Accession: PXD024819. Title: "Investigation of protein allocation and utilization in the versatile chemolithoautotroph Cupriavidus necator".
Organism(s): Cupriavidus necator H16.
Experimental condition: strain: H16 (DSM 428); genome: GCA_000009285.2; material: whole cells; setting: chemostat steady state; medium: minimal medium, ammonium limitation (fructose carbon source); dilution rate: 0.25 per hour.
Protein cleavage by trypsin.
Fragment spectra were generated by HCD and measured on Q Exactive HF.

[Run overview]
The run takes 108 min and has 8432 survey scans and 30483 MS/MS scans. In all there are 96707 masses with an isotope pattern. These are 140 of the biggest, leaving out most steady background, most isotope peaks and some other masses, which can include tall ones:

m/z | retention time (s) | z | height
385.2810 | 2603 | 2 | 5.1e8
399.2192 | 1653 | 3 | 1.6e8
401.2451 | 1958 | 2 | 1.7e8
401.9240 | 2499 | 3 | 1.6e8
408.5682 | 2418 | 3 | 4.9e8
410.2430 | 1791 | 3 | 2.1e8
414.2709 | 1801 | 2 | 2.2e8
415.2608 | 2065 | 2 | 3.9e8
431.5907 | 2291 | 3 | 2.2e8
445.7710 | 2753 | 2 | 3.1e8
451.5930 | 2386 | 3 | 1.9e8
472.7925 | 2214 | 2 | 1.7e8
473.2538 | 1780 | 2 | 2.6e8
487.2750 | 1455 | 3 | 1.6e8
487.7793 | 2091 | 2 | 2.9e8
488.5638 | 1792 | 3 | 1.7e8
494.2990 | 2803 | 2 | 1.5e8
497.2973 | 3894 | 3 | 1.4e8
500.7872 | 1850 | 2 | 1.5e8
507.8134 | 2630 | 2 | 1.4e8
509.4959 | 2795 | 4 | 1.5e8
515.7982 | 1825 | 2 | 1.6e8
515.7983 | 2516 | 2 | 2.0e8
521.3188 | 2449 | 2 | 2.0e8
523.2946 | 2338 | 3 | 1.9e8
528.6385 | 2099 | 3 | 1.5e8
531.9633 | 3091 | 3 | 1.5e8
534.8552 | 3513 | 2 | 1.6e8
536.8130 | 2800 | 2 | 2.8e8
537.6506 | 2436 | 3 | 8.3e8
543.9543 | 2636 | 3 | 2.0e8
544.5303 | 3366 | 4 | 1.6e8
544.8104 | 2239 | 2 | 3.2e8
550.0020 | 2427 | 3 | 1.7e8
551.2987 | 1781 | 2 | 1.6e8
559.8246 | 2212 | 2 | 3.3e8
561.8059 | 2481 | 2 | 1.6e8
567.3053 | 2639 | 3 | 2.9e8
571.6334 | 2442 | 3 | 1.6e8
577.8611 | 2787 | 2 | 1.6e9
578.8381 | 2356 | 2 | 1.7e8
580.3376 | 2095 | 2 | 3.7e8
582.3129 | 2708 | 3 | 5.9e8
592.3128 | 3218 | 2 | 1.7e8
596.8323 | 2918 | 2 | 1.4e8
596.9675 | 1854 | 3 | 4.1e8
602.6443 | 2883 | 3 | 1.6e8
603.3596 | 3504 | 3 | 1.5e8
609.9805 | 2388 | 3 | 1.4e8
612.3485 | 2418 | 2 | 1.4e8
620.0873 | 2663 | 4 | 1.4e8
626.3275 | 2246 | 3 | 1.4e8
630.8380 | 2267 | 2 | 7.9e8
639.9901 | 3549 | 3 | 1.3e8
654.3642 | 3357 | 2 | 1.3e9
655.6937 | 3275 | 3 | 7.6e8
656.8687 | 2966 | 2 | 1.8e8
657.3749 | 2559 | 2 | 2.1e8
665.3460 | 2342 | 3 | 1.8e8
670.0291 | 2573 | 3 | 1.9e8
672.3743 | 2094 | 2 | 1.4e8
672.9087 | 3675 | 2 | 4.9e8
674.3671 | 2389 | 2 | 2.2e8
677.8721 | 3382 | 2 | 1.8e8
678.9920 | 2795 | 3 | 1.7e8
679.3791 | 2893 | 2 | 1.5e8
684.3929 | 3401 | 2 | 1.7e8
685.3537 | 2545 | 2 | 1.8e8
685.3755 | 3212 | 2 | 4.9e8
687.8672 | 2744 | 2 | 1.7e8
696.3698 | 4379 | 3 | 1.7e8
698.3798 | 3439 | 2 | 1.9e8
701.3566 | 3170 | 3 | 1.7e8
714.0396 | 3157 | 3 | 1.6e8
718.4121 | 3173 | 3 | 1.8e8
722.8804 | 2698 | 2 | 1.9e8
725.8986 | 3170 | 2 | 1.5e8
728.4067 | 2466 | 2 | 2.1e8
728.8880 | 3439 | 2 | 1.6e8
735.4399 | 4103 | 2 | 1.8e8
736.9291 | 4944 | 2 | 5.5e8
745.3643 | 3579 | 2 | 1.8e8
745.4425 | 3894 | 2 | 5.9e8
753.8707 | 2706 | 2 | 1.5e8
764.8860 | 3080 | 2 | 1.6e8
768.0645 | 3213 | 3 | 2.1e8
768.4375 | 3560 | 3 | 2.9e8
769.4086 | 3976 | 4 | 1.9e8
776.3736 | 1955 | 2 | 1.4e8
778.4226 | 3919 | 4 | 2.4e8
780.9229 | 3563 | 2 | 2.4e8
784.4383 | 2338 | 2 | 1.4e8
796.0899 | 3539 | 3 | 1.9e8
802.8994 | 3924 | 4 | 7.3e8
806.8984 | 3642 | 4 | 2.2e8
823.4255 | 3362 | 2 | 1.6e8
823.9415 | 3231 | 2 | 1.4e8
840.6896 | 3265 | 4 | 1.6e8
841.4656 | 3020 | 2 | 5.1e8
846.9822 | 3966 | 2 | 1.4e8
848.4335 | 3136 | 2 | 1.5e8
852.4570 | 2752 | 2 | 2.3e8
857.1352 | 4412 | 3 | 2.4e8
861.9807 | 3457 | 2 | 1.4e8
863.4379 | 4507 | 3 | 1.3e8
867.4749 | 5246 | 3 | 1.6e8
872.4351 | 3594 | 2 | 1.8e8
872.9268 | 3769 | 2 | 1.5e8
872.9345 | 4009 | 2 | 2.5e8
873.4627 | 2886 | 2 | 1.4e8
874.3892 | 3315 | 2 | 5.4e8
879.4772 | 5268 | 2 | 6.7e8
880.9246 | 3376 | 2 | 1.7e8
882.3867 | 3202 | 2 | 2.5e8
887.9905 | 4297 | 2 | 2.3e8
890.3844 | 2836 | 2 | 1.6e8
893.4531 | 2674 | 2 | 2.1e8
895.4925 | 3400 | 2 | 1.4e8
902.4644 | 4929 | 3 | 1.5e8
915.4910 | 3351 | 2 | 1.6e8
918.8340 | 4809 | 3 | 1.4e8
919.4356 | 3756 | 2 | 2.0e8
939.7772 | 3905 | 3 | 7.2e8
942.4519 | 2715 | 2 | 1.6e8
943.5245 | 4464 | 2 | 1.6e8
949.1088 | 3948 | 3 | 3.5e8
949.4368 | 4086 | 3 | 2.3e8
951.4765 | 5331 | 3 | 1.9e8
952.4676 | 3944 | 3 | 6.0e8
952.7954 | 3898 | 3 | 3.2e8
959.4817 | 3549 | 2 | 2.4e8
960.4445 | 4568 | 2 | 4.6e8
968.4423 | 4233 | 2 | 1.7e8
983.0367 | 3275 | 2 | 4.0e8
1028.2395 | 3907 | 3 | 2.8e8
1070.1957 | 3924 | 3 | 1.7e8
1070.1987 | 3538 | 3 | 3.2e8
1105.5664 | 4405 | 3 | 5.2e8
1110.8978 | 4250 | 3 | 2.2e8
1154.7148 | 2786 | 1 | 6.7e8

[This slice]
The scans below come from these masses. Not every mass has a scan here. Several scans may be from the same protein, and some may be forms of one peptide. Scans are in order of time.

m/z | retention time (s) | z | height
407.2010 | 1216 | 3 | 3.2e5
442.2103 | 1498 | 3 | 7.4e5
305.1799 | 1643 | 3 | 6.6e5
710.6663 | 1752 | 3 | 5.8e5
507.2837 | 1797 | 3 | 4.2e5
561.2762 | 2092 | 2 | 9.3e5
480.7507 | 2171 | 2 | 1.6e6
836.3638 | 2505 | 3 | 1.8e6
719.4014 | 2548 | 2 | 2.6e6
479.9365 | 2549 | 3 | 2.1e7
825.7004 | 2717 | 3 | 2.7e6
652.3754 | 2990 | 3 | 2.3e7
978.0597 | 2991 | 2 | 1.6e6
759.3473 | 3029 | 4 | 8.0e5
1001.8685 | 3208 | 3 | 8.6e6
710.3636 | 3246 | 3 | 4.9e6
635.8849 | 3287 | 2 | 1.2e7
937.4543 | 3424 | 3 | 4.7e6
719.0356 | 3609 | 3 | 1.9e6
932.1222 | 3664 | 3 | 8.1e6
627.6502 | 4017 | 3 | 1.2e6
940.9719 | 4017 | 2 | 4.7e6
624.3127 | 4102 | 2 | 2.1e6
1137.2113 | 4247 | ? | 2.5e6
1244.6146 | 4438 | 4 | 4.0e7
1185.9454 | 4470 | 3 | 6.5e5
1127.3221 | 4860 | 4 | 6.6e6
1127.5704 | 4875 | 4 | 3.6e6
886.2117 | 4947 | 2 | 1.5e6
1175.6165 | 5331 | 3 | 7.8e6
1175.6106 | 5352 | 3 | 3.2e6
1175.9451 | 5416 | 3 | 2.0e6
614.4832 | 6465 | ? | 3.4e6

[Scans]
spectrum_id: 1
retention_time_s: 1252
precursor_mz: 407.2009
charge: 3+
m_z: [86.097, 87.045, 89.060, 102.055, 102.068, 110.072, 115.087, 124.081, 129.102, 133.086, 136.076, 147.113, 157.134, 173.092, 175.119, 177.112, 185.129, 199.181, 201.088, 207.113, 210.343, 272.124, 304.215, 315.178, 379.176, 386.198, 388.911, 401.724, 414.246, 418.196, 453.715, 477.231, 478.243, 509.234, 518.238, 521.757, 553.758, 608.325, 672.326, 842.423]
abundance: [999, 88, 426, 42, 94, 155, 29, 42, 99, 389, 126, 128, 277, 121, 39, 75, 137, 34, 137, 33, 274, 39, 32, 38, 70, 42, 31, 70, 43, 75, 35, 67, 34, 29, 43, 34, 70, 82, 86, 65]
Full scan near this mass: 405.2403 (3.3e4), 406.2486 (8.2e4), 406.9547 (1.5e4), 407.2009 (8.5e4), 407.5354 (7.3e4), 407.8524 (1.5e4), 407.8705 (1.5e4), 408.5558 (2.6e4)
Explained peaks: 86.097 imm. L/I, 102.055 imm. E, 110.072 imm. H, 136.076 imm. Y, 157.134 a2, 173.092 internal AE-CO, 175.119 y1, 185.129 b2, 201.088 internal AE, 272.124 internal AEA, 315.178 y3-CH4SO, 379.176 y3, 386.198 y7-CH4SO++, 414.246 y4-CH4SO, 418.196 y7++, 453.715 y8++, 478.243 y4, 509.234 y9-H2O++, 518.238 y9++, 521.757 y10-CH4SO++, 553.758 y10++, 608.325 y6-CH4SO, 672.326 y6, 842.423 y8-CH4SO
Proposed peptide: LAEAYGHVGM[+15.9949]R
ID confidence: secure
Other candidates: none found

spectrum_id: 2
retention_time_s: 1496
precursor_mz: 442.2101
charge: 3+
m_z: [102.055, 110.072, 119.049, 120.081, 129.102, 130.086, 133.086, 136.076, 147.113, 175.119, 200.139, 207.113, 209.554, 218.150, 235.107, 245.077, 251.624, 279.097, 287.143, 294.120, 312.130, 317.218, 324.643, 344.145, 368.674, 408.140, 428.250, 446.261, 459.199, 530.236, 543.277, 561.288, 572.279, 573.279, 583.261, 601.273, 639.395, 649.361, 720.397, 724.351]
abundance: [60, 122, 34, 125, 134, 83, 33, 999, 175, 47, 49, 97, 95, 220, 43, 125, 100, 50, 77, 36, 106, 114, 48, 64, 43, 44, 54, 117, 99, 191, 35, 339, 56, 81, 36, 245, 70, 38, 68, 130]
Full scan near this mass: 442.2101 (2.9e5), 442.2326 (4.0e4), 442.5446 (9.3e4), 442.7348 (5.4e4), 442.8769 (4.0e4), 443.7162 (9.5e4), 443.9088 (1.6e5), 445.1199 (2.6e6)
Explained peaks: 102.055 imm. E, 110.072 imm. H, 120.081 imm. F, 129.102 y1-H2O, 130.086 y1-NH3, 136.076 imm. Y, 147.113 y1, 200.139 y2-H2O, 207.113 internal AY-CO, 218.150 y2, 235.107 internal AY, 245.077 internal DE, 279.097 internal YD, 294.120 b3-H2O, 312.130 b3, 317.218 y3, 344.145 internal DEV, 408.140 internal YDE, 428.250 y4-H2O, 446.261 y4, 459.199 b4, 530.236 b5, 543.277 y5-H2O, 561.288 y5, 573.279 a6, 583.261 b6-H2O, 601.273 b6, 724.351 y6
Proposed peptide: SSHFAAYDEVAK
ID confidence: secure
Other candidates: none found

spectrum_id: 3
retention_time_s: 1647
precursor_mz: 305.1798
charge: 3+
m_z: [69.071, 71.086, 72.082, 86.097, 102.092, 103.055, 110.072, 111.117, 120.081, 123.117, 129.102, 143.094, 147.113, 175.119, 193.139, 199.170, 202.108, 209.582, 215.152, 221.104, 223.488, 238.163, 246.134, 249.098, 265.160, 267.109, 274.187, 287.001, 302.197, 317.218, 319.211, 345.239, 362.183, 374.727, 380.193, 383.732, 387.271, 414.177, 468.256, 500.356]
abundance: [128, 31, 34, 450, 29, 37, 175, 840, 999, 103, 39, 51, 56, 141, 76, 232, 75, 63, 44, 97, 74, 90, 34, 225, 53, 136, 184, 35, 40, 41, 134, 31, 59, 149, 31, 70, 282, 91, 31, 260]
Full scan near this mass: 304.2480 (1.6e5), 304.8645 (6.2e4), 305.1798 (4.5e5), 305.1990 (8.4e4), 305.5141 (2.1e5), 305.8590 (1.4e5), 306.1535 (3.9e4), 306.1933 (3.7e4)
Explained peaks: 72.082 imm. V, 86.097 imm. L/I, 110.072 imm. H, 120.081 imm. F, 175.119 y1, 249.098 internal EH-H2O, 267.109 internal EH, 274.187 y2, 319.211 y5++, 362.183 internal EHI-H2O, 374.727 y6-H2O++, 380.193 internal EHI, 383.732 y6++, 387.271 y3, 414.177 b3, 500.356 y4
Proposed peptide: FEHILVR
ID confidence: secure
Other candidates: none found

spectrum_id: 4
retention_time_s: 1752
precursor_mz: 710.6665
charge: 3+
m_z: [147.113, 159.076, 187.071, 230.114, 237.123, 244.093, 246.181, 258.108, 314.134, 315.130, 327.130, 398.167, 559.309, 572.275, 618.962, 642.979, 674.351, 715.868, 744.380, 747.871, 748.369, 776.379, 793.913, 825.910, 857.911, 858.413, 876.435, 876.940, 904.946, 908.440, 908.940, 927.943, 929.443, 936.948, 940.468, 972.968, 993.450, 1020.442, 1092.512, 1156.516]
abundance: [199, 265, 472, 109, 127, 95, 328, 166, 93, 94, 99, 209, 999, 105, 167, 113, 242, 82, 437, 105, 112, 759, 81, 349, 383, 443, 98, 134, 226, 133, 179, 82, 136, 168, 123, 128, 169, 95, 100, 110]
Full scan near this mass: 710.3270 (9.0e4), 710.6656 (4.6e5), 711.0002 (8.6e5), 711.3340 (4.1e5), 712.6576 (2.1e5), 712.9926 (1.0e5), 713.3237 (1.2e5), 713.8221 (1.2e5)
Explained peaks: 147.113 y1, 159.076 a2, 187.071 b2, 230.114 a3, 244.093 internal DAG, 246.181 y2, 258.108 b3, 314.134 internal PSE, 315.130 b4, 398.167 b5-H2O, 559.309 y5, 674.351 y12++, 715.868 y13-CH4SO++, 744.380 y14-CH4SO++, 747.871 y13++, 748.369 y13++ isotope, 776.379 y14++, 825.910 y15-CH4SO++, 857.911 y15++, 858.413 y15++ isotope, 876.435 y16-CH4SO++, 876.940 y16-CH4SO++ isotope, 904.946 y17-CH4SO++, 908.440 y16++, 908.940 y16++ isotope, 927.943 y17-H2O++, 936.948 y17++
Proposed peptide: ADAGTYGM[+15.9949]GIM[+15.9949]TVRDPSEVK
ID confidence: secure
Other candidates: none found

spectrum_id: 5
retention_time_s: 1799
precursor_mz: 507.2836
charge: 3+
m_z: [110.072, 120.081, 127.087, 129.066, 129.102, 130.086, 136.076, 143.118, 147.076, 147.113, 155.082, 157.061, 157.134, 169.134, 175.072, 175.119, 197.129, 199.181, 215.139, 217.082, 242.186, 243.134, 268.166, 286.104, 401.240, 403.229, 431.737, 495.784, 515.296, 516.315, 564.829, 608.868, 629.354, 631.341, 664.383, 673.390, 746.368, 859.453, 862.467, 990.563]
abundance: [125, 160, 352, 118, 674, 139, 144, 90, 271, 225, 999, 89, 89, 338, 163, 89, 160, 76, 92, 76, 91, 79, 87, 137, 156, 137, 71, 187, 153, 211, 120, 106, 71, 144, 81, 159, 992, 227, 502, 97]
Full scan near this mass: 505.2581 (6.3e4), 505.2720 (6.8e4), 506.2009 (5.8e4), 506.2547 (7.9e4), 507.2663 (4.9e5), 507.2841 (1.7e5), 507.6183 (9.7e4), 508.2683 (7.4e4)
Explained peaks: 129.102 y1-H2O, 130.086 y1-NH3, 136.076 imm. Y, 147.076 a2, 147.113 y1, 157.061 b2-H2O, 175.072 b2, 286.104 b3-H2O, 431.737 y7++, 495.784 y8++, 608.868 y10++, 664.383 y11-H2O++, 673.390 y11++, 862.467 y7, 990.563 y8
Proposed peptide: SSEIIKPQYVVEK
ID confidence: probable
Other candidates: none found

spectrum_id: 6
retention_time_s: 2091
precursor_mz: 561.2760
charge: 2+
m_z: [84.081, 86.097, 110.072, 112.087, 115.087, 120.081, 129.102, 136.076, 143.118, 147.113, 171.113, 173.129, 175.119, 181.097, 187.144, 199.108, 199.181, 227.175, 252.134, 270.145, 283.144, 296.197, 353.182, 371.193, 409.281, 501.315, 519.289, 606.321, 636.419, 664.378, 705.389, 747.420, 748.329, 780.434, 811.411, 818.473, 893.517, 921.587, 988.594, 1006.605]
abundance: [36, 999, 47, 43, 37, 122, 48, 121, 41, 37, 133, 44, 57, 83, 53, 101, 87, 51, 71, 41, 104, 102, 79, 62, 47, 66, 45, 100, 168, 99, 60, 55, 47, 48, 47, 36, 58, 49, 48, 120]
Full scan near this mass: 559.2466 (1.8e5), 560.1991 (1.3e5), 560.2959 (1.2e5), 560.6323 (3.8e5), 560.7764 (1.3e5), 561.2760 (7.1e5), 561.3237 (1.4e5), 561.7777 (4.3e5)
Explained peaks: 112.087 imm. R-NH3, 120.081 imm. F, 136.076 imm. Y, 175.119 y1, 283.144 a2, 501.315 y5, 664.378 y6, 747.420 y7-CH4SO, 811.411 y7
Proposed peptide: FYM[+15.9949]YGVVAR
ID confidence: secure
Other candidates: none found

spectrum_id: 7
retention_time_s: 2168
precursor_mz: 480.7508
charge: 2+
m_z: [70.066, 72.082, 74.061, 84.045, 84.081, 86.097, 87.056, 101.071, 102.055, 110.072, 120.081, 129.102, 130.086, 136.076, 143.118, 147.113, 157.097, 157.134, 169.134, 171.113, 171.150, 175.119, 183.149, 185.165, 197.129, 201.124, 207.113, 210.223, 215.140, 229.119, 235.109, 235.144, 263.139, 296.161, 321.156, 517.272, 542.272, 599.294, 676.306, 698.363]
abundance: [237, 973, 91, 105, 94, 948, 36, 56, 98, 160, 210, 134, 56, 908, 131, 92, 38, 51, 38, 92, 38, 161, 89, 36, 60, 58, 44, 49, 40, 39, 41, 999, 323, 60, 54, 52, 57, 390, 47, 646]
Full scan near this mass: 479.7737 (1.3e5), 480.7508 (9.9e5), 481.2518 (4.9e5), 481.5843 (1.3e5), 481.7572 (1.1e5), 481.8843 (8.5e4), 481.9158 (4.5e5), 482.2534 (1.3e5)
Explained peaks: 72.082 imm. V, 120.081 imm. F, 129.102 internal VG-CO, 136.076 imm. Y, 157.097 internal VG, 175.119 y1, 235.144 a2, 263.139 b2, 321.156 y2-NH3, 542.272 y4, 599.294 y5, 698.363 y6
Proposed peptide: YVVGGFYR
ID confidence: secure
Other candidates: none found

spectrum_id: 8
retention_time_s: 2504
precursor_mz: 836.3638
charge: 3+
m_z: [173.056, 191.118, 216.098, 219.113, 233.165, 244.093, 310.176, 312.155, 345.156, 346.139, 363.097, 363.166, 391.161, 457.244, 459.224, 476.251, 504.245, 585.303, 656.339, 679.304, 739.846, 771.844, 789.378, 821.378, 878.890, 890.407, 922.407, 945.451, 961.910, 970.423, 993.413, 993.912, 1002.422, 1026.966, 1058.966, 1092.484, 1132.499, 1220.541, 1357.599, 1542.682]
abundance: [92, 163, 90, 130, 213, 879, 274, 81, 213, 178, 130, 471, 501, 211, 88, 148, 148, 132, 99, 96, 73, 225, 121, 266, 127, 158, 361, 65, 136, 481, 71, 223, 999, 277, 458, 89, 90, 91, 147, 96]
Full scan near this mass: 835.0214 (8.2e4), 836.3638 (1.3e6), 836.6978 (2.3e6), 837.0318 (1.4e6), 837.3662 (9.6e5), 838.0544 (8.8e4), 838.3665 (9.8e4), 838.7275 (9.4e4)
Explained peaks: 173.056 b2, 191.118 internal AF-CO, 216.098 a3, 219.113 internal AF, 244.093 b3, 310.176 y2, 363.097 internal C[+57.0215]SD, 363.166 a4, 391.161 b4, 457.244 y3, 476.251 a5, 504.245 b5, 585.303 y4, 656.339 y5, 679.304 y10++, 739.846 y12-CH4SO++, 771.844 y12++, 789.378 y13-CH4SO++, 821.378 y13++, 878.890 y14++, 890.407 y15-CH4SO++, 922.407 y15++, 945.451 y7, 970.423 y16-CH4SO++, 993.413 y16-H2O++, 993.912 y16-NH3++, 1002.422 y16++, 1026.966 y17-CH4SO++, 1058.966 y17++, 1092.484 y8, 1132.499 y18++, 1220.541 y9, 1357.599 y10, 1542.682 y12
Proposed peptide: GDAFIC[+57.0215]SDVGQHQM[+15.9949]W[+31.9898]AAQFYK
ID confidence: probable
Other candidates: none found

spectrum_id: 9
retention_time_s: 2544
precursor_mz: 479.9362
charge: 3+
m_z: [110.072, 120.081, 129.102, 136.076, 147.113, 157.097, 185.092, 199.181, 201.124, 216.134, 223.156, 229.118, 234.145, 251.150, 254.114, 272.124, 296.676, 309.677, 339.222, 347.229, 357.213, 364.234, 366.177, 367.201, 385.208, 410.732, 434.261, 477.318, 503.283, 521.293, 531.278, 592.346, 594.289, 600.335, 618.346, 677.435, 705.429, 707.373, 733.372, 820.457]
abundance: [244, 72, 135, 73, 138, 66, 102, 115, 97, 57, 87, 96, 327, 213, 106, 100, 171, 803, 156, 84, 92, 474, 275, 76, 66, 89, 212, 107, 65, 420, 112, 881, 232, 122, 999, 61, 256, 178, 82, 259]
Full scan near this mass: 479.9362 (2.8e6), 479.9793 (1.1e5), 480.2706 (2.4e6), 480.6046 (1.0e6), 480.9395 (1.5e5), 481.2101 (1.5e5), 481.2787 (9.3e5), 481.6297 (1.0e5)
Explained peaks: 110.072 imm. H, 129.102 y1-H2O, 147.113 y1, 157.097 internal PS-CO, 185.092 internal PS, 199.181 a2, 201.124 internal SI, 216.134 y2-H2O, 223.156 internal IH-CO, 229.118 internal ID, 234.145 y2, 251.150 internal IH, 254.114 internal PSS-H2O, 272.124 internal PSS, 296.676 b5++, 309.677 y6++, 347.229 y3, 364.234 b3, 366.177 internal HID, 385.208 internal PSSI, 410.732 b7++, 434.261 y4, 477.318 b4, 503.283 y5-H2O, 521.293 y5, 592.346 b5, 600.335 y6-H2O, 618.346 y6, 677.435 a6, 705.429 b6, 733.372 y7, 820.457 b7
Proposed peptide: IIHIDIDPSSISK
ID confidence: secure
Other candidates: none found

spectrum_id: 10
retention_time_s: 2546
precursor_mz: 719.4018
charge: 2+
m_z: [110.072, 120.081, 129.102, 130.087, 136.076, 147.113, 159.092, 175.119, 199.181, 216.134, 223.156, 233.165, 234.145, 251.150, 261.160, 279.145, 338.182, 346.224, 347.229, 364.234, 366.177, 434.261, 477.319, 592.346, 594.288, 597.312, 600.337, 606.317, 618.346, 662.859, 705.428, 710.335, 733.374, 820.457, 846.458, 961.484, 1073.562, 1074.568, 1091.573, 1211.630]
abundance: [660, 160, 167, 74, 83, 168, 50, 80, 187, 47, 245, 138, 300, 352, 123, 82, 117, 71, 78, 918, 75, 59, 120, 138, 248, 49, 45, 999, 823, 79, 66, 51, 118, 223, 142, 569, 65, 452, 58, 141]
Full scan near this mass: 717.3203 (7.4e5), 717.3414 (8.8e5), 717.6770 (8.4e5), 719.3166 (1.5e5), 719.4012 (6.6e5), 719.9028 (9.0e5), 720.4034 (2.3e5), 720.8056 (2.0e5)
The same neutral mass as scan 9, at another charge and at about the same time. The peaks in common include that scan's b6, b7, y1, y2, y3, y4, y6 and y7.
Explained peaks: 110.072 imm. H, 129.102 y1-H2O, 130.087 y1-NH3, 147.113 y1, 199.181 a2, 216.134 y2-H2O, 223.156 internal IH-CO, 234.145 y2, 251.150 internal IH, 346.224 b3-H2O, 347.229 y3, 364.234 b3, 366.177 internal HID, 434.261 y4, 477.319 b4, 592.346 b5, 597.312 y11-H2O++, 600.337 y6-H2O, 606.317 y11++, 618.346 y6, 662.859 y12++, 705.428 b6, 733.374 y7, 820.457 b7, 846.458 y8, 961.484 y9, 1073.562 b10-H2O, 1074.568 y10, 1091.573 b10, 1211.630 y11
Proposed peptide: IIHIDIDPSSISK
ID confidence: secure
Other candidates: none found

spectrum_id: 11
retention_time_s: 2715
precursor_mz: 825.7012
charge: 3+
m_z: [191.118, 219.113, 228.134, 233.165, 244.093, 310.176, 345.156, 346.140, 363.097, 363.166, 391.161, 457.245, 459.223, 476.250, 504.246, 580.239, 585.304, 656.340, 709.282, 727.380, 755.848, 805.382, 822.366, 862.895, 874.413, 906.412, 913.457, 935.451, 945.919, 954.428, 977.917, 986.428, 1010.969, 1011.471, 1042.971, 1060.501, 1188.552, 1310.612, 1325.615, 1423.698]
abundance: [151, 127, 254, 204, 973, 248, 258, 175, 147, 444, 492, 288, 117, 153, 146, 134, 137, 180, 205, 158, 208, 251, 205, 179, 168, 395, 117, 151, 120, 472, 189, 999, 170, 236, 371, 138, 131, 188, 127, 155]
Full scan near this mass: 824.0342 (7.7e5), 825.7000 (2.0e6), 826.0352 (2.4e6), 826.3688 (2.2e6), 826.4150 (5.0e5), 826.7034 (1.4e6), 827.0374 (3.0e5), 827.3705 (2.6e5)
Relative to scan 8, the neutral mass is about 31.99 Da lighter. The peaks in common include that scan's b3, b4, b5, y2, y3, y4 and y5. Shifted by that mass, divided by the ion's charge: that scan's y7 to 913.457, y8 to 1060.501, y9 to 1188.552, y10 to 1325.615, y12++ to 755.848.
Explained peaks: 191.118 internal AF-CO, 219.113 internal AF, 244.093 b3, 310.176 y2, 363.097 internal C[+57.0215]SD, 363.166 a4, 391.161 b4, 457.245 y3, 476.250 a5, 504.246 b5, 585.304 y4, 656.340 y5, 727.380 y6, 755.848 y12++, 805.382 y13++, 862.895 y14++, 874.413 y15-CH4SO++, 906.412 y15++, 913.457 y7, 954.428 y16-CH4SO++, 977.917 y16-NH3++, 986.428 y16++, 1010.969 y17-CH4SO++, 1011.471 y17-CH4SO++ isotope, 1042.971 y17++, 1060.501 y8, 1188.552 y9, 1325.615 y10
Proposed peptide: GDAFIC[+57.0215]SDVGQHQM[+15.9949]WAAQFYK
ID confidence: secure
Other candidates: none found

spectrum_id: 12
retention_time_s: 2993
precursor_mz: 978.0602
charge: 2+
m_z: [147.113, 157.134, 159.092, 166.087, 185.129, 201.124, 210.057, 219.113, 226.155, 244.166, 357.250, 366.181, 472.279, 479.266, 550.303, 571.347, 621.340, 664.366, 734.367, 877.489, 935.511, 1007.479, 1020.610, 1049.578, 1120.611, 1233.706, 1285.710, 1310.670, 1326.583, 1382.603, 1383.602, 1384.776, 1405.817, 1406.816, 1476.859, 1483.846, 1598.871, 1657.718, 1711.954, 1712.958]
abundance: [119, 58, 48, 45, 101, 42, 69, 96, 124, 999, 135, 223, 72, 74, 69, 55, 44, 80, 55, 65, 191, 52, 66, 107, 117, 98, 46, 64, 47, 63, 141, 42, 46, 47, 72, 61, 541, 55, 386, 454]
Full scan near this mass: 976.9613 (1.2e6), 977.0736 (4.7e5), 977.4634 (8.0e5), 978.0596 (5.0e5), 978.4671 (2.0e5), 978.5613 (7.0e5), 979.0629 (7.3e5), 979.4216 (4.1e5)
Explained peaks: 147.113 y1, 157.134 internal IA-CO, 185.129 internal IA, 219.113 b2, 226.155 y2-H2O, 244.166 y2, 357.250 y3, 366.181 b3, 472.279 y4, 479.266 b4, 550.303 b5, 571.347 y5, 621.340 b6, 935.511 b9, 1020.610 y10, 1285.710 b13, 1384.776 b14, 1405.817 y14, 1406.816 y14 isotope, 1476.859 y15, 1483.846 b15, 1598.871 b16, 1711.954 b17, 1712.958 b17 isotope
Proposed peptide: AFFIAATGRPGPVVVDIPK
ID confidence: secure
Other candidates: none found

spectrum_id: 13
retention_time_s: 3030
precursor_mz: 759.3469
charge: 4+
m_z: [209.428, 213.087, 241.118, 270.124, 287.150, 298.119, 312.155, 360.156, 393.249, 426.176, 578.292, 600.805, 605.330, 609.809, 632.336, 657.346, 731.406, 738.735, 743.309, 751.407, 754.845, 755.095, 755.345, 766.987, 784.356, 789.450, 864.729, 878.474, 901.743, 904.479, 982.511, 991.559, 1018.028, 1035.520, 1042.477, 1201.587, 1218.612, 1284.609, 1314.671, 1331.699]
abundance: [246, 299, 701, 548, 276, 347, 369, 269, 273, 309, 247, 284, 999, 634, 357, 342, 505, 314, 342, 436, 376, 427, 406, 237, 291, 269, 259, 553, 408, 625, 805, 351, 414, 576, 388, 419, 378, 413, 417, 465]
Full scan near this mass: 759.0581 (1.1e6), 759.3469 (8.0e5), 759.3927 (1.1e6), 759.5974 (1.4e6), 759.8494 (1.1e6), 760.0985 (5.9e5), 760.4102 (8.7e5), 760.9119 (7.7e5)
Explained peaks: 287.150 a2, 298.119 b2-NH3, 360.156 internal PDF, 393.249 y3, 426.176 b3-NH3, 605.330 y5, 754.845 prec-H2O++++, 755.095 prec-NH3++++, 755.345 prec-NH3++++ isotope, 789.450 y7, 864.729 y21+++, 904.479 y8, 1035.520 y9
Proposed peptide: QWQEIEYDNRYSHSYMDALPDFVK
ID confidence: probable
Other candidates: none found

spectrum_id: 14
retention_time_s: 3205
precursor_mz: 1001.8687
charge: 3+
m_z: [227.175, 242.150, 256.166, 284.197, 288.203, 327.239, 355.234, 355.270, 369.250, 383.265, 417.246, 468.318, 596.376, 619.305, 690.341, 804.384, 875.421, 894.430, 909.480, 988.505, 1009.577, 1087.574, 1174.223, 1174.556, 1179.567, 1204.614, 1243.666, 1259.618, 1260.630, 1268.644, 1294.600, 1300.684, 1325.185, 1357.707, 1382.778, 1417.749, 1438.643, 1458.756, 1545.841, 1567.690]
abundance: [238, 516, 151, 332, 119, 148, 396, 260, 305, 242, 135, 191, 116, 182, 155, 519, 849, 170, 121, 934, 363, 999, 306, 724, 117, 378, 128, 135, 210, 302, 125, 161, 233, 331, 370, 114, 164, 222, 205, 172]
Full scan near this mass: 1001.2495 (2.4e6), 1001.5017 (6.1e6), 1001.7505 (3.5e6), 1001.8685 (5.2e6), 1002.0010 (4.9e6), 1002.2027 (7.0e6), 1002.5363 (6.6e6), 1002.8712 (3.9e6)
Explained peaks: 227.175 internal LL, 242.150 b3, 256.166 internal GVV, 284.197 internal VAL, 288.203 y2, 327.239 a4, 355.234 b4, 369.250 internal GVVL, 383.265 internal VVLA, 417.246 y3, 468.318 b5, 596.376 b6, 619.305 y5, 690.341 y6, 804.384 y7, 875.421 y8, 909.480 b18++, 988.505 y9, 1009.577 b10, 1087.574 y10, 1204.614 y23++, 1243.666 y12, 1268.644 y24++, 1300.684 y13, 1325.185 y25++, 1357.707 y14, 1382.778 b13, 1458.756 y15, 1545.841 b14
Proposed peptide: AVALLQGAERPYIYTGGGVVLANASDELR
ID confidence: secure
Other candidates: none found

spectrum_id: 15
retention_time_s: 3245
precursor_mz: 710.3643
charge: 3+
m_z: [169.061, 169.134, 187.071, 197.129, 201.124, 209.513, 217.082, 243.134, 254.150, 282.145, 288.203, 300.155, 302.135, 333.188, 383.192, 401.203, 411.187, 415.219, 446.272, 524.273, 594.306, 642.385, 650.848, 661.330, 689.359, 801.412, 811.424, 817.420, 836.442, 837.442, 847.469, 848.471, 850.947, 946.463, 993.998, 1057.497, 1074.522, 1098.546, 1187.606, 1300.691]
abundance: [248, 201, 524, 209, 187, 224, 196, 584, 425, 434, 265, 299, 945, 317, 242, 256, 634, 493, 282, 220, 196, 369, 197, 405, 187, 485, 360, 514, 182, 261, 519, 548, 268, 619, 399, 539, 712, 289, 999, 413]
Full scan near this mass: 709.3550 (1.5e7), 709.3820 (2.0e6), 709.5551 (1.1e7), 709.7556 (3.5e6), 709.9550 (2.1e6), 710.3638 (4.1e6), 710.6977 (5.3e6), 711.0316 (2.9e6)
Explained peaks: 169.061 b2-H2O, 187.071 b2, 243.134 internal LE, 282.145 b3-H2O, 300.155 b3, 302.135 internal VSD, 401.203 internal VSDV, 411.187 b4-H2O, 415.219 internal SDVI, 524.273 y4, 594.306 y10++, 650.848 y11++, 661.330 y5, 801.412 y14++, 817.420 y7, 850.947 y15++, 946.463 y8, 1057.497 y9-NH3, 1074.522 y9, 1187.606 y10, 1300.691 y11
Proposed peptide: EGLEVSDVIIQEGVHTFEK
ID confidence: secure
Other candidates: none found

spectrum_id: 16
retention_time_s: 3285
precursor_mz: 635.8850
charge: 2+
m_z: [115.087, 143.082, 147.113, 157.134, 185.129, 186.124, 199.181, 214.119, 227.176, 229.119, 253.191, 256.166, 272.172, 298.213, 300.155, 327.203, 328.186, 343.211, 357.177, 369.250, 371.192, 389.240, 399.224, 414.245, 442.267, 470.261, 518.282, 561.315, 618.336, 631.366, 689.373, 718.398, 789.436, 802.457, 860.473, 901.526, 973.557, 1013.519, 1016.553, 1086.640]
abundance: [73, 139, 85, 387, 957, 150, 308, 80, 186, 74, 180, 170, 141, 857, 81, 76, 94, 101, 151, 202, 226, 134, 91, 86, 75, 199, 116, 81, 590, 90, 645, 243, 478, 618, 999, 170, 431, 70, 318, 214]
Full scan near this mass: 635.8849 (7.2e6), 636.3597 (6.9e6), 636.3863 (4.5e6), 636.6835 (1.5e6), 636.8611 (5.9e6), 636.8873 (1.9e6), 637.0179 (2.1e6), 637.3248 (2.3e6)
Explained peaks: 115.087 internal AA-CO, 143.082 internal AA, 147.113 y1, 157.134 a2, 185.129 b2, 199.181 internal LL-CO, 227.176 internal LL, 256.166 internal LAA, 298.213 b3, 369.250 internal ALLA, 389.240 y3, 518.282 y4, 631.366 y5, 718.398 y6, 789.436 y7, 860.473 y8, 973.557 y9, 1086.640 y10
Proposed peptide: LALLAASLELEK
ID confidence: secure
Other candidates: none found

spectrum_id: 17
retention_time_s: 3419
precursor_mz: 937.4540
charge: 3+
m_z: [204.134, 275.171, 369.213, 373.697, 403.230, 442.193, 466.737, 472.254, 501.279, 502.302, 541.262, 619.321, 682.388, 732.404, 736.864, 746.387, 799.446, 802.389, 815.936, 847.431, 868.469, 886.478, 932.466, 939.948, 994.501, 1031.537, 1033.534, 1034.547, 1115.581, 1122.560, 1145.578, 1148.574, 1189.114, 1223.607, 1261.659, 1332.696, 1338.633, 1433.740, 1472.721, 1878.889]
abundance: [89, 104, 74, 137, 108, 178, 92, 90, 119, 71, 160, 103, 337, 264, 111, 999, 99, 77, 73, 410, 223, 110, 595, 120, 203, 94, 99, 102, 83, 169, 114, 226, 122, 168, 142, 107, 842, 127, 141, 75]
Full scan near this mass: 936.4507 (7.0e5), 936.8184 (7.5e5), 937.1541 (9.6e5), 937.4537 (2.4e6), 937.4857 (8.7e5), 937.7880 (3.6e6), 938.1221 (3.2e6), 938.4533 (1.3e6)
Explained peaks: 204.134 y2, 275.171 y3, 373.697 y7++, 403.230 y4, 442.193 internal QTDP, 466.737 y8++, 472.254 b4, 502.302 y5, 541.262 internal PTENV, 619.321 b5, 682.388 y7-CH4SO, 732.404 b6, 736.864 y13++, 746.387 y7, 847.431 b7, 868.469 y8-CH4SO, 932.466 y8, 939.948 b16++, 994.501 b8, 1031.537 y9, 1122.560 b9, 1145.578 y10, 1223.607 b10, 1338.633 b11, 1472.721 y13, 1878.889 b16
Proposed peptide: DRTVFLDFQTDPTENVWPM[+15.9949]VQAGK
ID confidence: secure
Other candidates: none found

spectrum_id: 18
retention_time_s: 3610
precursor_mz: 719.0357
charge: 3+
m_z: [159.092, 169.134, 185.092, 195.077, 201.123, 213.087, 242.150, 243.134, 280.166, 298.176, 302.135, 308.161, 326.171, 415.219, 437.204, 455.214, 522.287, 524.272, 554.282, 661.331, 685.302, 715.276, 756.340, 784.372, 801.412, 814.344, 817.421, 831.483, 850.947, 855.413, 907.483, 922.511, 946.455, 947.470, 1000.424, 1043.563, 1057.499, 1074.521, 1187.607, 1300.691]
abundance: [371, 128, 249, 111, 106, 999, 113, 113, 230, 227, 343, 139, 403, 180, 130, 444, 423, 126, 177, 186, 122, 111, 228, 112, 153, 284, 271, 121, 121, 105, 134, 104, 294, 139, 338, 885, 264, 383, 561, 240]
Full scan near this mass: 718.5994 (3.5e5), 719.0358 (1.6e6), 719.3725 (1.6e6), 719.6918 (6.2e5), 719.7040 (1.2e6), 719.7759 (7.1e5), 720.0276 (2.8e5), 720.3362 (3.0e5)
Compared with scan 15, the neutral mass is about 26.01 Da heavier. Recurring here: scan 15's y5, y7, y8, y9, y10, y11, y14++ and y15++. Moved by the same mass: that scan's b2 to 213.087, b3 to 326.171.
Explained peaks: 185.092 a2, 195.077 b2-H2O, 213.087 b2, 242.150 internal IQ, 243.134 internal LE, 298.176 a3, 302.135 internal VSD, 308.161 b3-H2O, 326.171 b3, 415.219 internal SDVI, 437.204 b4-H2O, 455.214 b4, 524.272 y4, 554.282 b5, 661.331 y5, 756.340 b7, 801.412 y14++, 817.421 y7, 850.947 y15++, 855.413 b8, 946.455 y8, 1057.499 y9-NH3, 1074.521 y9, 1187.607 y10, 1300.691 y11
Proposed peptide: [+26.0157]-EGLEVSDVIIQEGVHTFEK
ID confidence: probable
Other candidates: none found

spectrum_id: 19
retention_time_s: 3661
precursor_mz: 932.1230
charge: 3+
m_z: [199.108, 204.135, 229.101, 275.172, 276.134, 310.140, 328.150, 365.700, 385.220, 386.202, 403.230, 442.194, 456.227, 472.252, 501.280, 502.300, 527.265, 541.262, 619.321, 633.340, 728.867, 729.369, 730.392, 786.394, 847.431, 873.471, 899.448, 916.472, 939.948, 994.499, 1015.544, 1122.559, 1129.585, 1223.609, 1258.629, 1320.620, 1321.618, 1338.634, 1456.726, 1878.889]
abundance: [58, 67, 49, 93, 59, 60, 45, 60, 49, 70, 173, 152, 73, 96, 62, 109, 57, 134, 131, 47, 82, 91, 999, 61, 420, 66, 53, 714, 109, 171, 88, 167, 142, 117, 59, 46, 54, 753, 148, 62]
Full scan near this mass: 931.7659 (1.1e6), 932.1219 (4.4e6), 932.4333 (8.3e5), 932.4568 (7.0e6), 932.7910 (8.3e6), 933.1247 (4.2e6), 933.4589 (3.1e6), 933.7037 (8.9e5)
Compared with scan 17, the neutral mass is about 15.99 Da lighter. The peaks in common include scan 17's b10, b11, b16, b16++, y2, y3, y4 and y5. Shifted by that mass, divided by the ion's charge: that scan's y7 to 730.392, y7++ to 365.700, y8 to 916.472, y9 to 1015.544, y10 to 1129.585.
Explained peaks: 199.108 internal PT, 204.135 y2, 229.101 internal PM, 275.172 y3, 276.134 internal FQ, 310.140 internal PTE-H2O, 328.150 internal PTE, 365.700 y7++, 385.220 y4-H2O, 386.202 y4-NH3, 403.230 y4, 442.194 internal QTDP, 456.227 internal PMVQ, 472.252 b4, 502.300 y5, 527.265 internal PMVQA, 541.262 internal PTENV, 619.321 b5, 633.340 y6, 728.867 y13++, 729.369 y13++ isotope, 730.392 y7, 847.431 b7, 899.448 y8-NH3, 916.472 y8, 939.948 b16++, 994.499 b8, 1015.544 y9, 1122.559 b9, 1129.585 y10, 1223.609 b10, 1258.629 y11, 1320.620 b11-H2O, 1321.618 b11-NH3, 1338.634 b11, 1456.726 y13, 1878.889 b16
Proposed peptide: DRTVFLDFQTDPTENVWPMVQAGK
ID confidence: secure
Other candidates: none found

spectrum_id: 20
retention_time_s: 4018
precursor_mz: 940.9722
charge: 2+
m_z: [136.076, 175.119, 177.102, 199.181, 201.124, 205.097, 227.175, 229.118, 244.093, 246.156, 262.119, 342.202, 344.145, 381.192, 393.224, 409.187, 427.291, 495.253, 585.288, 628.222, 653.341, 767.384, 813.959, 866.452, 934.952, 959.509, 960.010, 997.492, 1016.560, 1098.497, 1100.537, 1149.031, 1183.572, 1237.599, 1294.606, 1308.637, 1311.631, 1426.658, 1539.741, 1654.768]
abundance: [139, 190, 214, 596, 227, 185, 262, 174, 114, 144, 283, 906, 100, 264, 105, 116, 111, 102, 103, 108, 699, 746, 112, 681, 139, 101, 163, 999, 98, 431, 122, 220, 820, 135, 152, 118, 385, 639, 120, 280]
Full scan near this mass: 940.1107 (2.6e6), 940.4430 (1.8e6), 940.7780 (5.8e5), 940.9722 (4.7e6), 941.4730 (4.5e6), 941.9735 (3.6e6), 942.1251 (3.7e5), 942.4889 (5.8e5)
Explained peaks: 136.076 imm. Y, 175.119 y1, 199.181 a2, 201.124 internal ID-CO, 227.175 b2, 229.118 internal ID, 244.093 internal DQ, 246.156 y2, 342.202 b3, 344.145 internal DID, 393.224 y3, 653.341 y5, 767.384 y6, 866.452 y7, 997.492 y8, 1183.572 y9, 1294.606 y10-NH3, 1308.637 b11-NH3, 1311.631 y10, 1426.658 y11, 1539.741 y12, 1654.768 y13
Proposed peptide: LIDIDQWMVNPYFAR
ID confidence: secure
Other candidates: none found

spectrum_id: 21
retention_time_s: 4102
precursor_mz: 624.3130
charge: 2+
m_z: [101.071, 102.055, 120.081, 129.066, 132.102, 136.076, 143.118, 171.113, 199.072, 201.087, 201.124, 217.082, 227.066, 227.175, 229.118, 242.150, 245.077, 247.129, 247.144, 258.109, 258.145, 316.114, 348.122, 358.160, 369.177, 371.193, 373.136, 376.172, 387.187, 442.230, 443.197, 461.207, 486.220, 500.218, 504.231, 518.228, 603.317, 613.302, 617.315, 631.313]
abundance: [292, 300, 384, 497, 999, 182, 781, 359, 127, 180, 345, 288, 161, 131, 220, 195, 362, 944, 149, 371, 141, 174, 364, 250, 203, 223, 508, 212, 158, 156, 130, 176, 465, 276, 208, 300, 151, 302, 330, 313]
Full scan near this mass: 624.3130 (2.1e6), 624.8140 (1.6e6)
Explained peaks: 101.071 internal GA-CO, 102.055 imm. E, 129.066 internal GA, 132.102 y1, 143.118 a2, 171.113 b2, 199.072 internal SE-H2O, 201.087 internal AE, 201.124 internal IS, 217.082 internal SE, 227.066 internal ED-H2O, 227.175 internal LL, 229.118 y2-H2O, 242.150 internal LGA, 245.077 internal ED, 247.129 y2, 258.109 internal GAE, 258.145 b3, 316.114 internal AED, 348.122 internal SEM, 358.160 y3-H2O, 369.177 b4-H2O, 371.193 internal LGAE, 373.136 internal GAED, 376.172 y3, 387.187 b4, 461.207 internal ISEM, 486.220 y5-H2O, 500.218 b5-H2O, 504.231 y5, 518.228 b5, 603.317 a6, 613.302 b6-H2O, 617.315 y6, 631.313 b6
Proposed peptide: GISEMLLGAEDL
ID confidence: secure
Other candidates: none found

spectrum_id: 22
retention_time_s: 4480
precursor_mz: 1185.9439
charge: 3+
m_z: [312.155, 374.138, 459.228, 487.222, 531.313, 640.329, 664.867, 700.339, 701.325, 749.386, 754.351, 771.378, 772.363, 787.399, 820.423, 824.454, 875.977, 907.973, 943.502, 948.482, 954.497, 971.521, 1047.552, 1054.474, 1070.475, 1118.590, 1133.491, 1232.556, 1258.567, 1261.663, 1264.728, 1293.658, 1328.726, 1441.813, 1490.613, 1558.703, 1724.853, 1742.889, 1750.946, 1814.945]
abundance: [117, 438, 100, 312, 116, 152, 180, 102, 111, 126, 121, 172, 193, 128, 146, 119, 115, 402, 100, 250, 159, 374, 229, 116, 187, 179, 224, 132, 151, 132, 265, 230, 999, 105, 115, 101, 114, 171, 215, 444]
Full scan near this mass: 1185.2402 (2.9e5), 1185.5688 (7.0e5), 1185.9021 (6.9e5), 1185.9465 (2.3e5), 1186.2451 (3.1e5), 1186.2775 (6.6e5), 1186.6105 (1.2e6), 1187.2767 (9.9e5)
Explained peaks: 312.155 internal PVD, 374.138 internal PEM[+15.9949], 487.222 internal PEM[+15.9949]L, 531.313 y5, 640.329 internal PVDTNL, 664.867 y13++, 749.386 y7, 820.423 y8, 824.454 b8, 875.977 y17-CH4SO++, 907.973 y17++, 948.482 y9, 954.497 b9-NH3, 971.521 b9, 1047.552 y10, 1118.590 y11, 1264.728 y13-CH4SO, 1328.726 y13, 1441.813 y14, 1724.853 b17-NH3, 1750.946 y17-CH4SO, 1814.945 y17
Proposed peptide: LAPVDTNLFPGGFNNLAPEM[+15.9949]LPLAVQAAM[+15.9949]AAIEK
ID confidence: probable
Other candidates: none found

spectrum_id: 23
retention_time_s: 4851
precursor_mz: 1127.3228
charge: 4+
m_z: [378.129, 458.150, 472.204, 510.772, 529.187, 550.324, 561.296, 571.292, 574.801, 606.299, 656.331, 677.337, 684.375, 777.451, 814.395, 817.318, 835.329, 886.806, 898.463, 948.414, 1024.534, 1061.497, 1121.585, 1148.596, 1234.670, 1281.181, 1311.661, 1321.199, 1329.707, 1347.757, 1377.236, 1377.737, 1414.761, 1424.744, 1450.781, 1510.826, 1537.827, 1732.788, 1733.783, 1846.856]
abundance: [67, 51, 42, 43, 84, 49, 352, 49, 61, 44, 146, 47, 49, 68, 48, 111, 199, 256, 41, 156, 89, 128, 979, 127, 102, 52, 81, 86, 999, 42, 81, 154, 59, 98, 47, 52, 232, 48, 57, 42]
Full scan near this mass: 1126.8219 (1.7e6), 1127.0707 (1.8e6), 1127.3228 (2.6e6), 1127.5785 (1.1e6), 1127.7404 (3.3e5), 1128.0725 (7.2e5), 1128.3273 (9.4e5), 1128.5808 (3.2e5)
Explained peaks: 378.129 b3, 550.324 internal PPILE, 561.296 y10++, 571.292 internal PC[+57.0215]SIL, 606.299 y5, 677.337 y6, 684.375 internal PC[+57.0215]SILL, 814.395 y7, 817.318 b7-H2O, 835.329 b7, 886.806 y23+++, 948.414 b8, 1024.534 y9, 1061.497 b9, 1121.585 y10, 1234.670 y11, 1281.181 y22++, 1321.199 y23-NH3++, 1329.707 y23++, 1347.757 y12, 1377.236 y24-H2O++, 1377.737 y24-NH3++, 1414.761 y25++, 1510.826 y13, 1732.788 b16, 1733.783 b16 isotope
Proposed peptide: DFDPC[+57.0215]SILLNNDLSAGIPPILENINEQYLLPPLHAGWSTR via the M+3 peak
ID confidence: favoured
Other candidates: DFDPC[+57.0215]SILLNN[+0.9840]DLSAGIPPILENINEQYLLPPLHAGWSTR via the M+2 peak (outside chance); DFDPC[+57.0215]SILLN[+0.9840]NDLSAGIPPILENINEQYLLPPLHAGWSTR via the M+2 peak (outside chance)
A deamidated peptide is hard to tell from a heavier isotope of the unmodified one.

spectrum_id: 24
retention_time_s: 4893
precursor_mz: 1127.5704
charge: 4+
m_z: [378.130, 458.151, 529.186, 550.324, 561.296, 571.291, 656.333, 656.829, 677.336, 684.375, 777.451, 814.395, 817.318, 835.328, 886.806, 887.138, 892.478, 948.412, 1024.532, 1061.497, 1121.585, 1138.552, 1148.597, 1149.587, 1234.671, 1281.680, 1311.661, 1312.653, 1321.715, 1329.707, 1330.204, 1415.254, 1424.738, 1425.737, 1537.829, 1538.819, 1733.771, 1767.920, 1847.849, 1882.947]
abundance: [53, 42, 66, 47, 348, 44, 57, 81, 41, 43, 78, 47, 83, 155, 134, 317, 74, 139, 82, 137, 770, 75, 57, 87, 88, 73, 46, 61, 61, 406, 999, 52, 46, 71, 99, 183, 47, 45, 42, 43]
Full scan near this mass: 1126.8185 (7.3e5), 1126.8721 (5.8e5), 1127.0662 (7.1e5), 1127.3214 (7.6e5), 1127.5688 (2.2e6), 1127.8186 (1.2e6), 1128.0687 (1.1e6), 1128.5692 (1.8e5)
Explained peaks: none made
Proposed peptide: unassigned

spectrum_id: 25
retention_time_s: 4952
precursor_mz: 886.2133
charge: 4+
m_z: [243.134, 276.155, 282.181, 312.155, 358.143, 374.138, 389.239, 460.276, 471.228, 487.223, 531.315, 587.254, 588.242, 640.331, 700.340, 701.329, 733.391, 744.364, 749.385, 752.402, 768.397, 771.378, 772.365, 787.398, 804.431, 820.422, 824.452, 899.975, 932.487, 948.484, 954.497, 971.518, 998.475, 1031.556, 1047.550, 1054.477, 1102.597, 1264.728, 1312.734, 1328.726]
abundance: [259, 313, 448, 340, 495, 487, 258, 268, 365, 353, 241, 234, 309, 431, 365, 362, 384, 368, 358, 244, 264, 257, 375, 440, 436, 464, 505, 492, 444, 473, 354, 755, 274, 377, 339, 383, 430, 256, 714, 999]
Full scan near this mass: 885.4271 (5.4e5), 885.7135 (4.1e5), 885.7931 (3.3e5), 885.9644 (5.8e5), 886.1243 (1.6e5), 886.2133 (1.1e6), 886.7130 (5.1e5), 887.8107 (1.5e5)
Explained peaks: 243.134 internal IE, 276.155 y2, 282.181 b3, 312.155 internal PVD, 374.138 internal PEM[+15.9949], 389.239 y3, 460.276 y4, 487.223 internal PEM[+15.9949]L, 531.315 y5, 587.254 internal PGGFNN, 640.331 internal PVDTNL, 733.391 y7, 787.398 y8-NH3, 804.431 y8, 824.452 b8, 899.975 y17++, 932.487 y9, 954.497 b9-NH3, 971.518 b9, 1031.556 y10, 1102.597 y11, 1312.734 y13
Proposed peptide: LAPVDTNLFPGGFNNLAPEM[+15.9949]LPLAVQAAMAAIEK via the M+2 peak
ID confidence: probable
Other candidates: none found

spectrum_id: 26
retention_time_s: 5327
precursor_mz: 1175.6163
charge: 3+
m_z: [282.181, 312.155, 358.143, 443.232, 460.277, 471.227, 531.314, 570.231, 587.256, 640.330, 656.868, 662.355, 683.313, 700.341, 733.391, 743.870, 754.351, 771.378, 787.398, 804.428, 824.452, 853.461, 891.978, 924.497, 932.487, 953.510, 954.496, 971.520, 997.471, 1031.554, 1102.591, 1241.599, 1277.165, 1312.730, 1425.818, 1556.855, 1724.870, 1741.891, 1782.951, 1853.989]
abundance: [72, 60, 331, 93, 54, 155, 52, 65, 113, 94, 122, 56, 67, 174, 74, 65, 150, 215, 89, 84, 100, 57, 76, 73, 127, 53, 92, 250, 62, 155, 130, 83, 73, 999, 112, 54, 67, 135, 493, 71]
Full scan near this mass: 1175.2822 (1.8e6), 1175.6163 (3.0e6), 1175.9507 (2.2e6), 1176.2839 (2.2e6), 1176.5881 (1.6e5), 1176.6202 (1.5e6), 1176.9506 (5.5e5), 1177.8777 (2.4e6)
Explained peaks: 282.181 b3, 312.155 internal PVD, 358.143 internal PEM, 460.277 y4, 471.227 internal PEML, 531.314 y5, 587.256 internal PGGFNN, 640.330 internal PVDTNL, 656.868 y13++, 662.355 y6, 733.391 y7, 787.398 y8-NH3, 804.428 y8, 824.452 b8, 891.978 y17++, 932.487 y9, 953.510 b9-H2O, 954.496 b9-NH3, 971.520 b9, 1031.554 y10, 1102.591 y11, 1277.165 y25++, 1312.730 y13, 1425.818 y14, 1556.855 y15, 1724.870 b17-NH3, 1741.891 b17, 1782.951 y17, 1853.989 y18
Proposed peptide: LAPVDTNLFPGGFNNLAPEMLPLAVQAAMAAIEK via the M+1 peak
ID confidence: probable
Other candidates: none found

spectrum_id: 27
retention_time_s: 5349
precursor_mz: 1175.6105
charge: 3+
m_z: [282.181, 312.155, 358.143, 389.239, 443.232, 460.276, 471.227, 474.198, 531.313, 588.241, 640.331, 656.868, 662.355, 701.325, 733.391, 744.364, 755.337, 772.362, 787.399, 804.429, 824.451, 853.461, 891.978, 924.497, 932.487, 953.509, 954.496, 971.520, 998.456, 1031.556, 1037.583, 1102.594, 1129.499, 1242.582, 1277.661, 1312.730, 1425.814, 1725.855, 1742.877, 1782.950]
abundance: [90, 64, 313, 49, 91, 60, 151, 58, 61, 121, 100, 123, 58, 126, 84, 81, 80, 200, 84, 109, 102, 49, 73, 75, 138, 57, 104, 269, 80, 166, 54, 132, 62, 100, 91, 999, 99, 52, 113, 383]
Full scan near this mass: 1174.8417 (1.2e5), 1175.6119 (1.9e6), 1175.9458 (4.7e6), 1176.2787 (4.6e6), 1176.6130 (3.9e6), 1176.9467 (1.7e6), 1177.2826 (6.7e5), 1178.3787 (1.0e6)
Explained peaks: 282.181 b3, 312.155 internal PVD, 358.143 internal PEM, 389.239 y3, 460.276 y4, 471.227 internal PEML, 474.198 internal PGGFN[+0.9840], 531.313 y5, 588.241 internal PGGFN[+0.9840]N, 640.331 internal PVDTNL, 656.868 y13++, 662.355 y6, 733.391 y7, 787.399 y8-NH3, 804.429 y8, 824.451 b8, 891.978 y17++, 932.487 y9, 953.509 b9-H2O, 954.496 b9-NH3, 971.520 b9, 1031.556 y10, 1102.594 y11, 1277.661 y25++, 1312.730 y13, 1425.814 y14, 1725.855 b17-NH3, 1742.877 b17, 1782.950 y17
Proposed peptide: LAPVDTNLFPGGFN[+0.9840]NLAPEMLPLAVQAAMAAIEK
ID confidence: uncertain
Other candidates: LAPVDTNLFPGGFNN[+0.9840]LAPEMLPLAVQAAMAAIEK (uncertain)
The fragments leave the site open.

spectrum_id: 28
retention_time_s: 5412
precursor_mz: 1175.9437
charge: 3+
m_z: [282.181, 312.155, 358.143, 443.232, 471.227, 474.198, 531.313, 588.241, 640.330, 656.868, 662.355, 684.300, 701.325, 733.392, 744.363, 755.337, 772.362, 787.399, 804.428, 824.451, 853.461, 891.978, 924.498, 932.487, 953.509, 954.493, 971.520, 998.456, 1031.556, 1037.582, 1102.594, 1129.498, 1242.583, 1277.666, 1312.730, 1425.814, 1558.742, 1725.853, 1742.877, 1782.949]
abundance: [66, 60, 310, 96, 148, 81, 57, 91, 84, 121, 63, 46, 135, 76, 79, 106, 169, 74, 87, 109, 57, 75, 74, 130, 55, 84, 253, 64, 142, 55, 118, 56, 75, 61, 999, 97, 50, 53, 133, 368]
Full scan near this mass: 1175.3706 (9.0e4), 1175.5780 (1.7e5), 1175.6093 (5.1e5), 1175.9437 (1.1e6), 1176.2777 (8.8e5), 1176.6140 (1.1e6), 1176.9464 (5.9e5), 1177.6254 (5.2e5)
Explained peaks: 282.181 b3, 312.155 internal PVD, 358.143 internal PEM, 471.227 internal PEML, 531.313 y5, 588.241 internal PGGFNN[+0.9840], 640.330 internal PVDTNL, 656.868 y13++, 662.355 y6, 733.392 y7, 787.399 y8-NH3, 804.428 y8, 824.451 b8, 891.978 y17++, 932.487 y9, 953.509 b9-H2O, 954.493 b9-NH3, 971.520 b9, 1031.556 y10, 1102.594 y11, 1277.666 y25++, 1312.730 y13, 1425.814 y14, 1558.742 b15, 1725.853 b17-NH3, 1742.877 b17, 1782.949 y17
Proposed peptide: LAPVDTNLFPGGFNN[+0.9840]LAPEMLPLAVQAAMAAIEK via the M+1 peak
ID confidence: uncertain
Other candidates: LAPVDTNLFPGGFN[+0.9840]NLAPEMLPLAVQAAMAAIEK via the M+1 peak (outside chance)

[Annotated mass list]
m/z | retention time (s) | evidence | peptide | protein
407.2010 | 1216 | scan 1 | LAEAYGHVGM[+15.9949]R | Acetolactate synthase (A0AAE6DFF6)
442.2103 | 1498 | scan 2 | SSHFAAYDEVAK | gshA
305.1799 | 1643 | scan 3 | FEHILVR | Acetolactate synthase (A0AAE6DFF6)
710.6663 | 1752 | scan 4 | ADAGTYGM[+15.9949]GIM[+15.9949]TVRDPSEVK | gshA
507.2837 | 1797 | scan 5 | SSEIIKPQYVVEK | Acetolactate synthase (A0AAE6DFF6)
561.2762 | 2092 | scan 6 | FYM[+15.9949]YGVVAR | gshA
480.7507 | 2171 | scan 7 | YVVGGFYR | gshA
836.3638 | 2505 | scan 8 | GDAFIC[+57.0215]SDVGQHQM[+15.9949]W[+31.9898]AAQFYK | Acetolactate synthase (A0AAE6DFF6)
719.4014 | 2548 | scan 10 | IIHIDIDPSSISK | Acetolactate synthase (A0AAE6DFF6)
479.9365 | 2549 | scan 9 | IIHIDIDPSSISK | Acetolactate synthase (A0AAE6DFF6)
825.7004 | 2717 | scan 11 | GDAFIC[+57.0215]SDVGQHQM[+15.9949]WAAQFYK | Acetolactate synthase (A0AAE6DFF6)
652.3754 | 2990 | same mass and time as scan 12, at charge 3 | AFFIAATGRPGPVVVDIPK | Acetolactate synthase (A0AAE6DFF6)
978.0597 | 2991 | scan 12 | AFFIAATGRPGPVVVDIPK | Acetolactate synthase (A0AAE6DFF6)
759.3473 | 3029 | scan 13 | QWQEIEYDNRYSHSYMDALPDFVK | Acetolactate synthase (A0AAE6DFF6)
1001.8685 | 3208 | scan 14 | AVALLQGAERPYIYTGGGVVLANASDELR | Acetolactate synthase (A0AAE6DFF6)
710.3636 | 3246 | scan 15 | EGLEVSDVIIQEGVHTFEK | gshA
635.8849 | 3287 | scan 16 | LALLAASLELEK | gshA
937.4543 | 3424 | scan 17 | DRTVFLDFQTDPTENVWPM[+15.9949]VQAGK | Acetolactate synthase (A0AAE6DFF6)
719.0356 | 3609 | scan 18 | [+26.0157]-EGLEVSDVIIQEGVHTFEK | gshA
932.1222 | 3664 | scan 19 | DRTVFLDFQTDPTENVWPMVQAGK | Acetolactate synthase (A0AAE6DFF6)
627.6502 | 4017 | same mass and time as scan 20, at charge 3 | LIDIDQWMVNPYFAR | gshA
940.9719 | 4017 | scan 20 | LIDIDQWMVNPYFAR | gshA
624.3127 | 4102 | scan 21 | GISEMLLGAEDL | Acetolactate synthase (A0AAE6DFF6)
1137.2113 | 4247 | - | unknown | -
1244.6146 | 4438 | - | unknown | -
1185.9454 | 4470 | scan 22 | LAPVDTNLFPGGFNNLAPEM[+15.9949]LPLAVQAAM[+15.9949]AAIEK | gshA
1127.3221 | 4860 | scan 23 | DFDPC[+57.0215]SILLNNDLSAGIPPILENINEQYLLPPLHAGWSTR via the M+3 peak (uncertain) | gshA
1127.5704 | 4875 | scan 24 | unknown | -
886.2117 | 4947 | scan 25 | LAPVDTNLFPGGFNNLAPEM[+15.9949]LPLAVQAAMAAIEK via the M+2 peak | gshA
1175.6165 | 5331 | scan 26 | LAPVDTNLFPGGFNNLAPEMLPLAVQAAMAAIEK via the M+1 peak | gshA
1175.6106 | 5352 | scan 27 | LAPVDTNLFPGGFN[+0.9840]NLAPEMLPLAVQAAMAAIEK (site uncertain) | gshA
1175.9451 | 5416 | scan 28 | LAPVDTNLFPGGFNN[+0.9840]LAPEMLPLAVQAAMAAIEK via the M+1 peak (uncertain) | gshA
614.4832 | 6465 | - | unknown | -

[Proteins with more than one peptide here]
- Scans 1, 3, 5, 8, 9, 10, 11, 12, 13, 14, 17, 19 and 21: 10 peptides of Acetolactate synthase (E6A55_05240, A0AAE6DFF6). These scans cover residues 60-66, 162-180, 214-242, 316-328, 384-396, 403-423, 499-533 and 552-587 of its 587 residues.
- Scans 2, 4, 6, 7, 15, 16, 18, 20, 22, 23, 25, 26, 27 and 28: 9 peptides of Gamma-glutamate-cysteine ligase (gshA, Q0KEU8). These scans cover residues 55-88, 169-208, 211-222, 227-241, 286-305, 320-338, 354-361 and 404-424 of its 431 residues.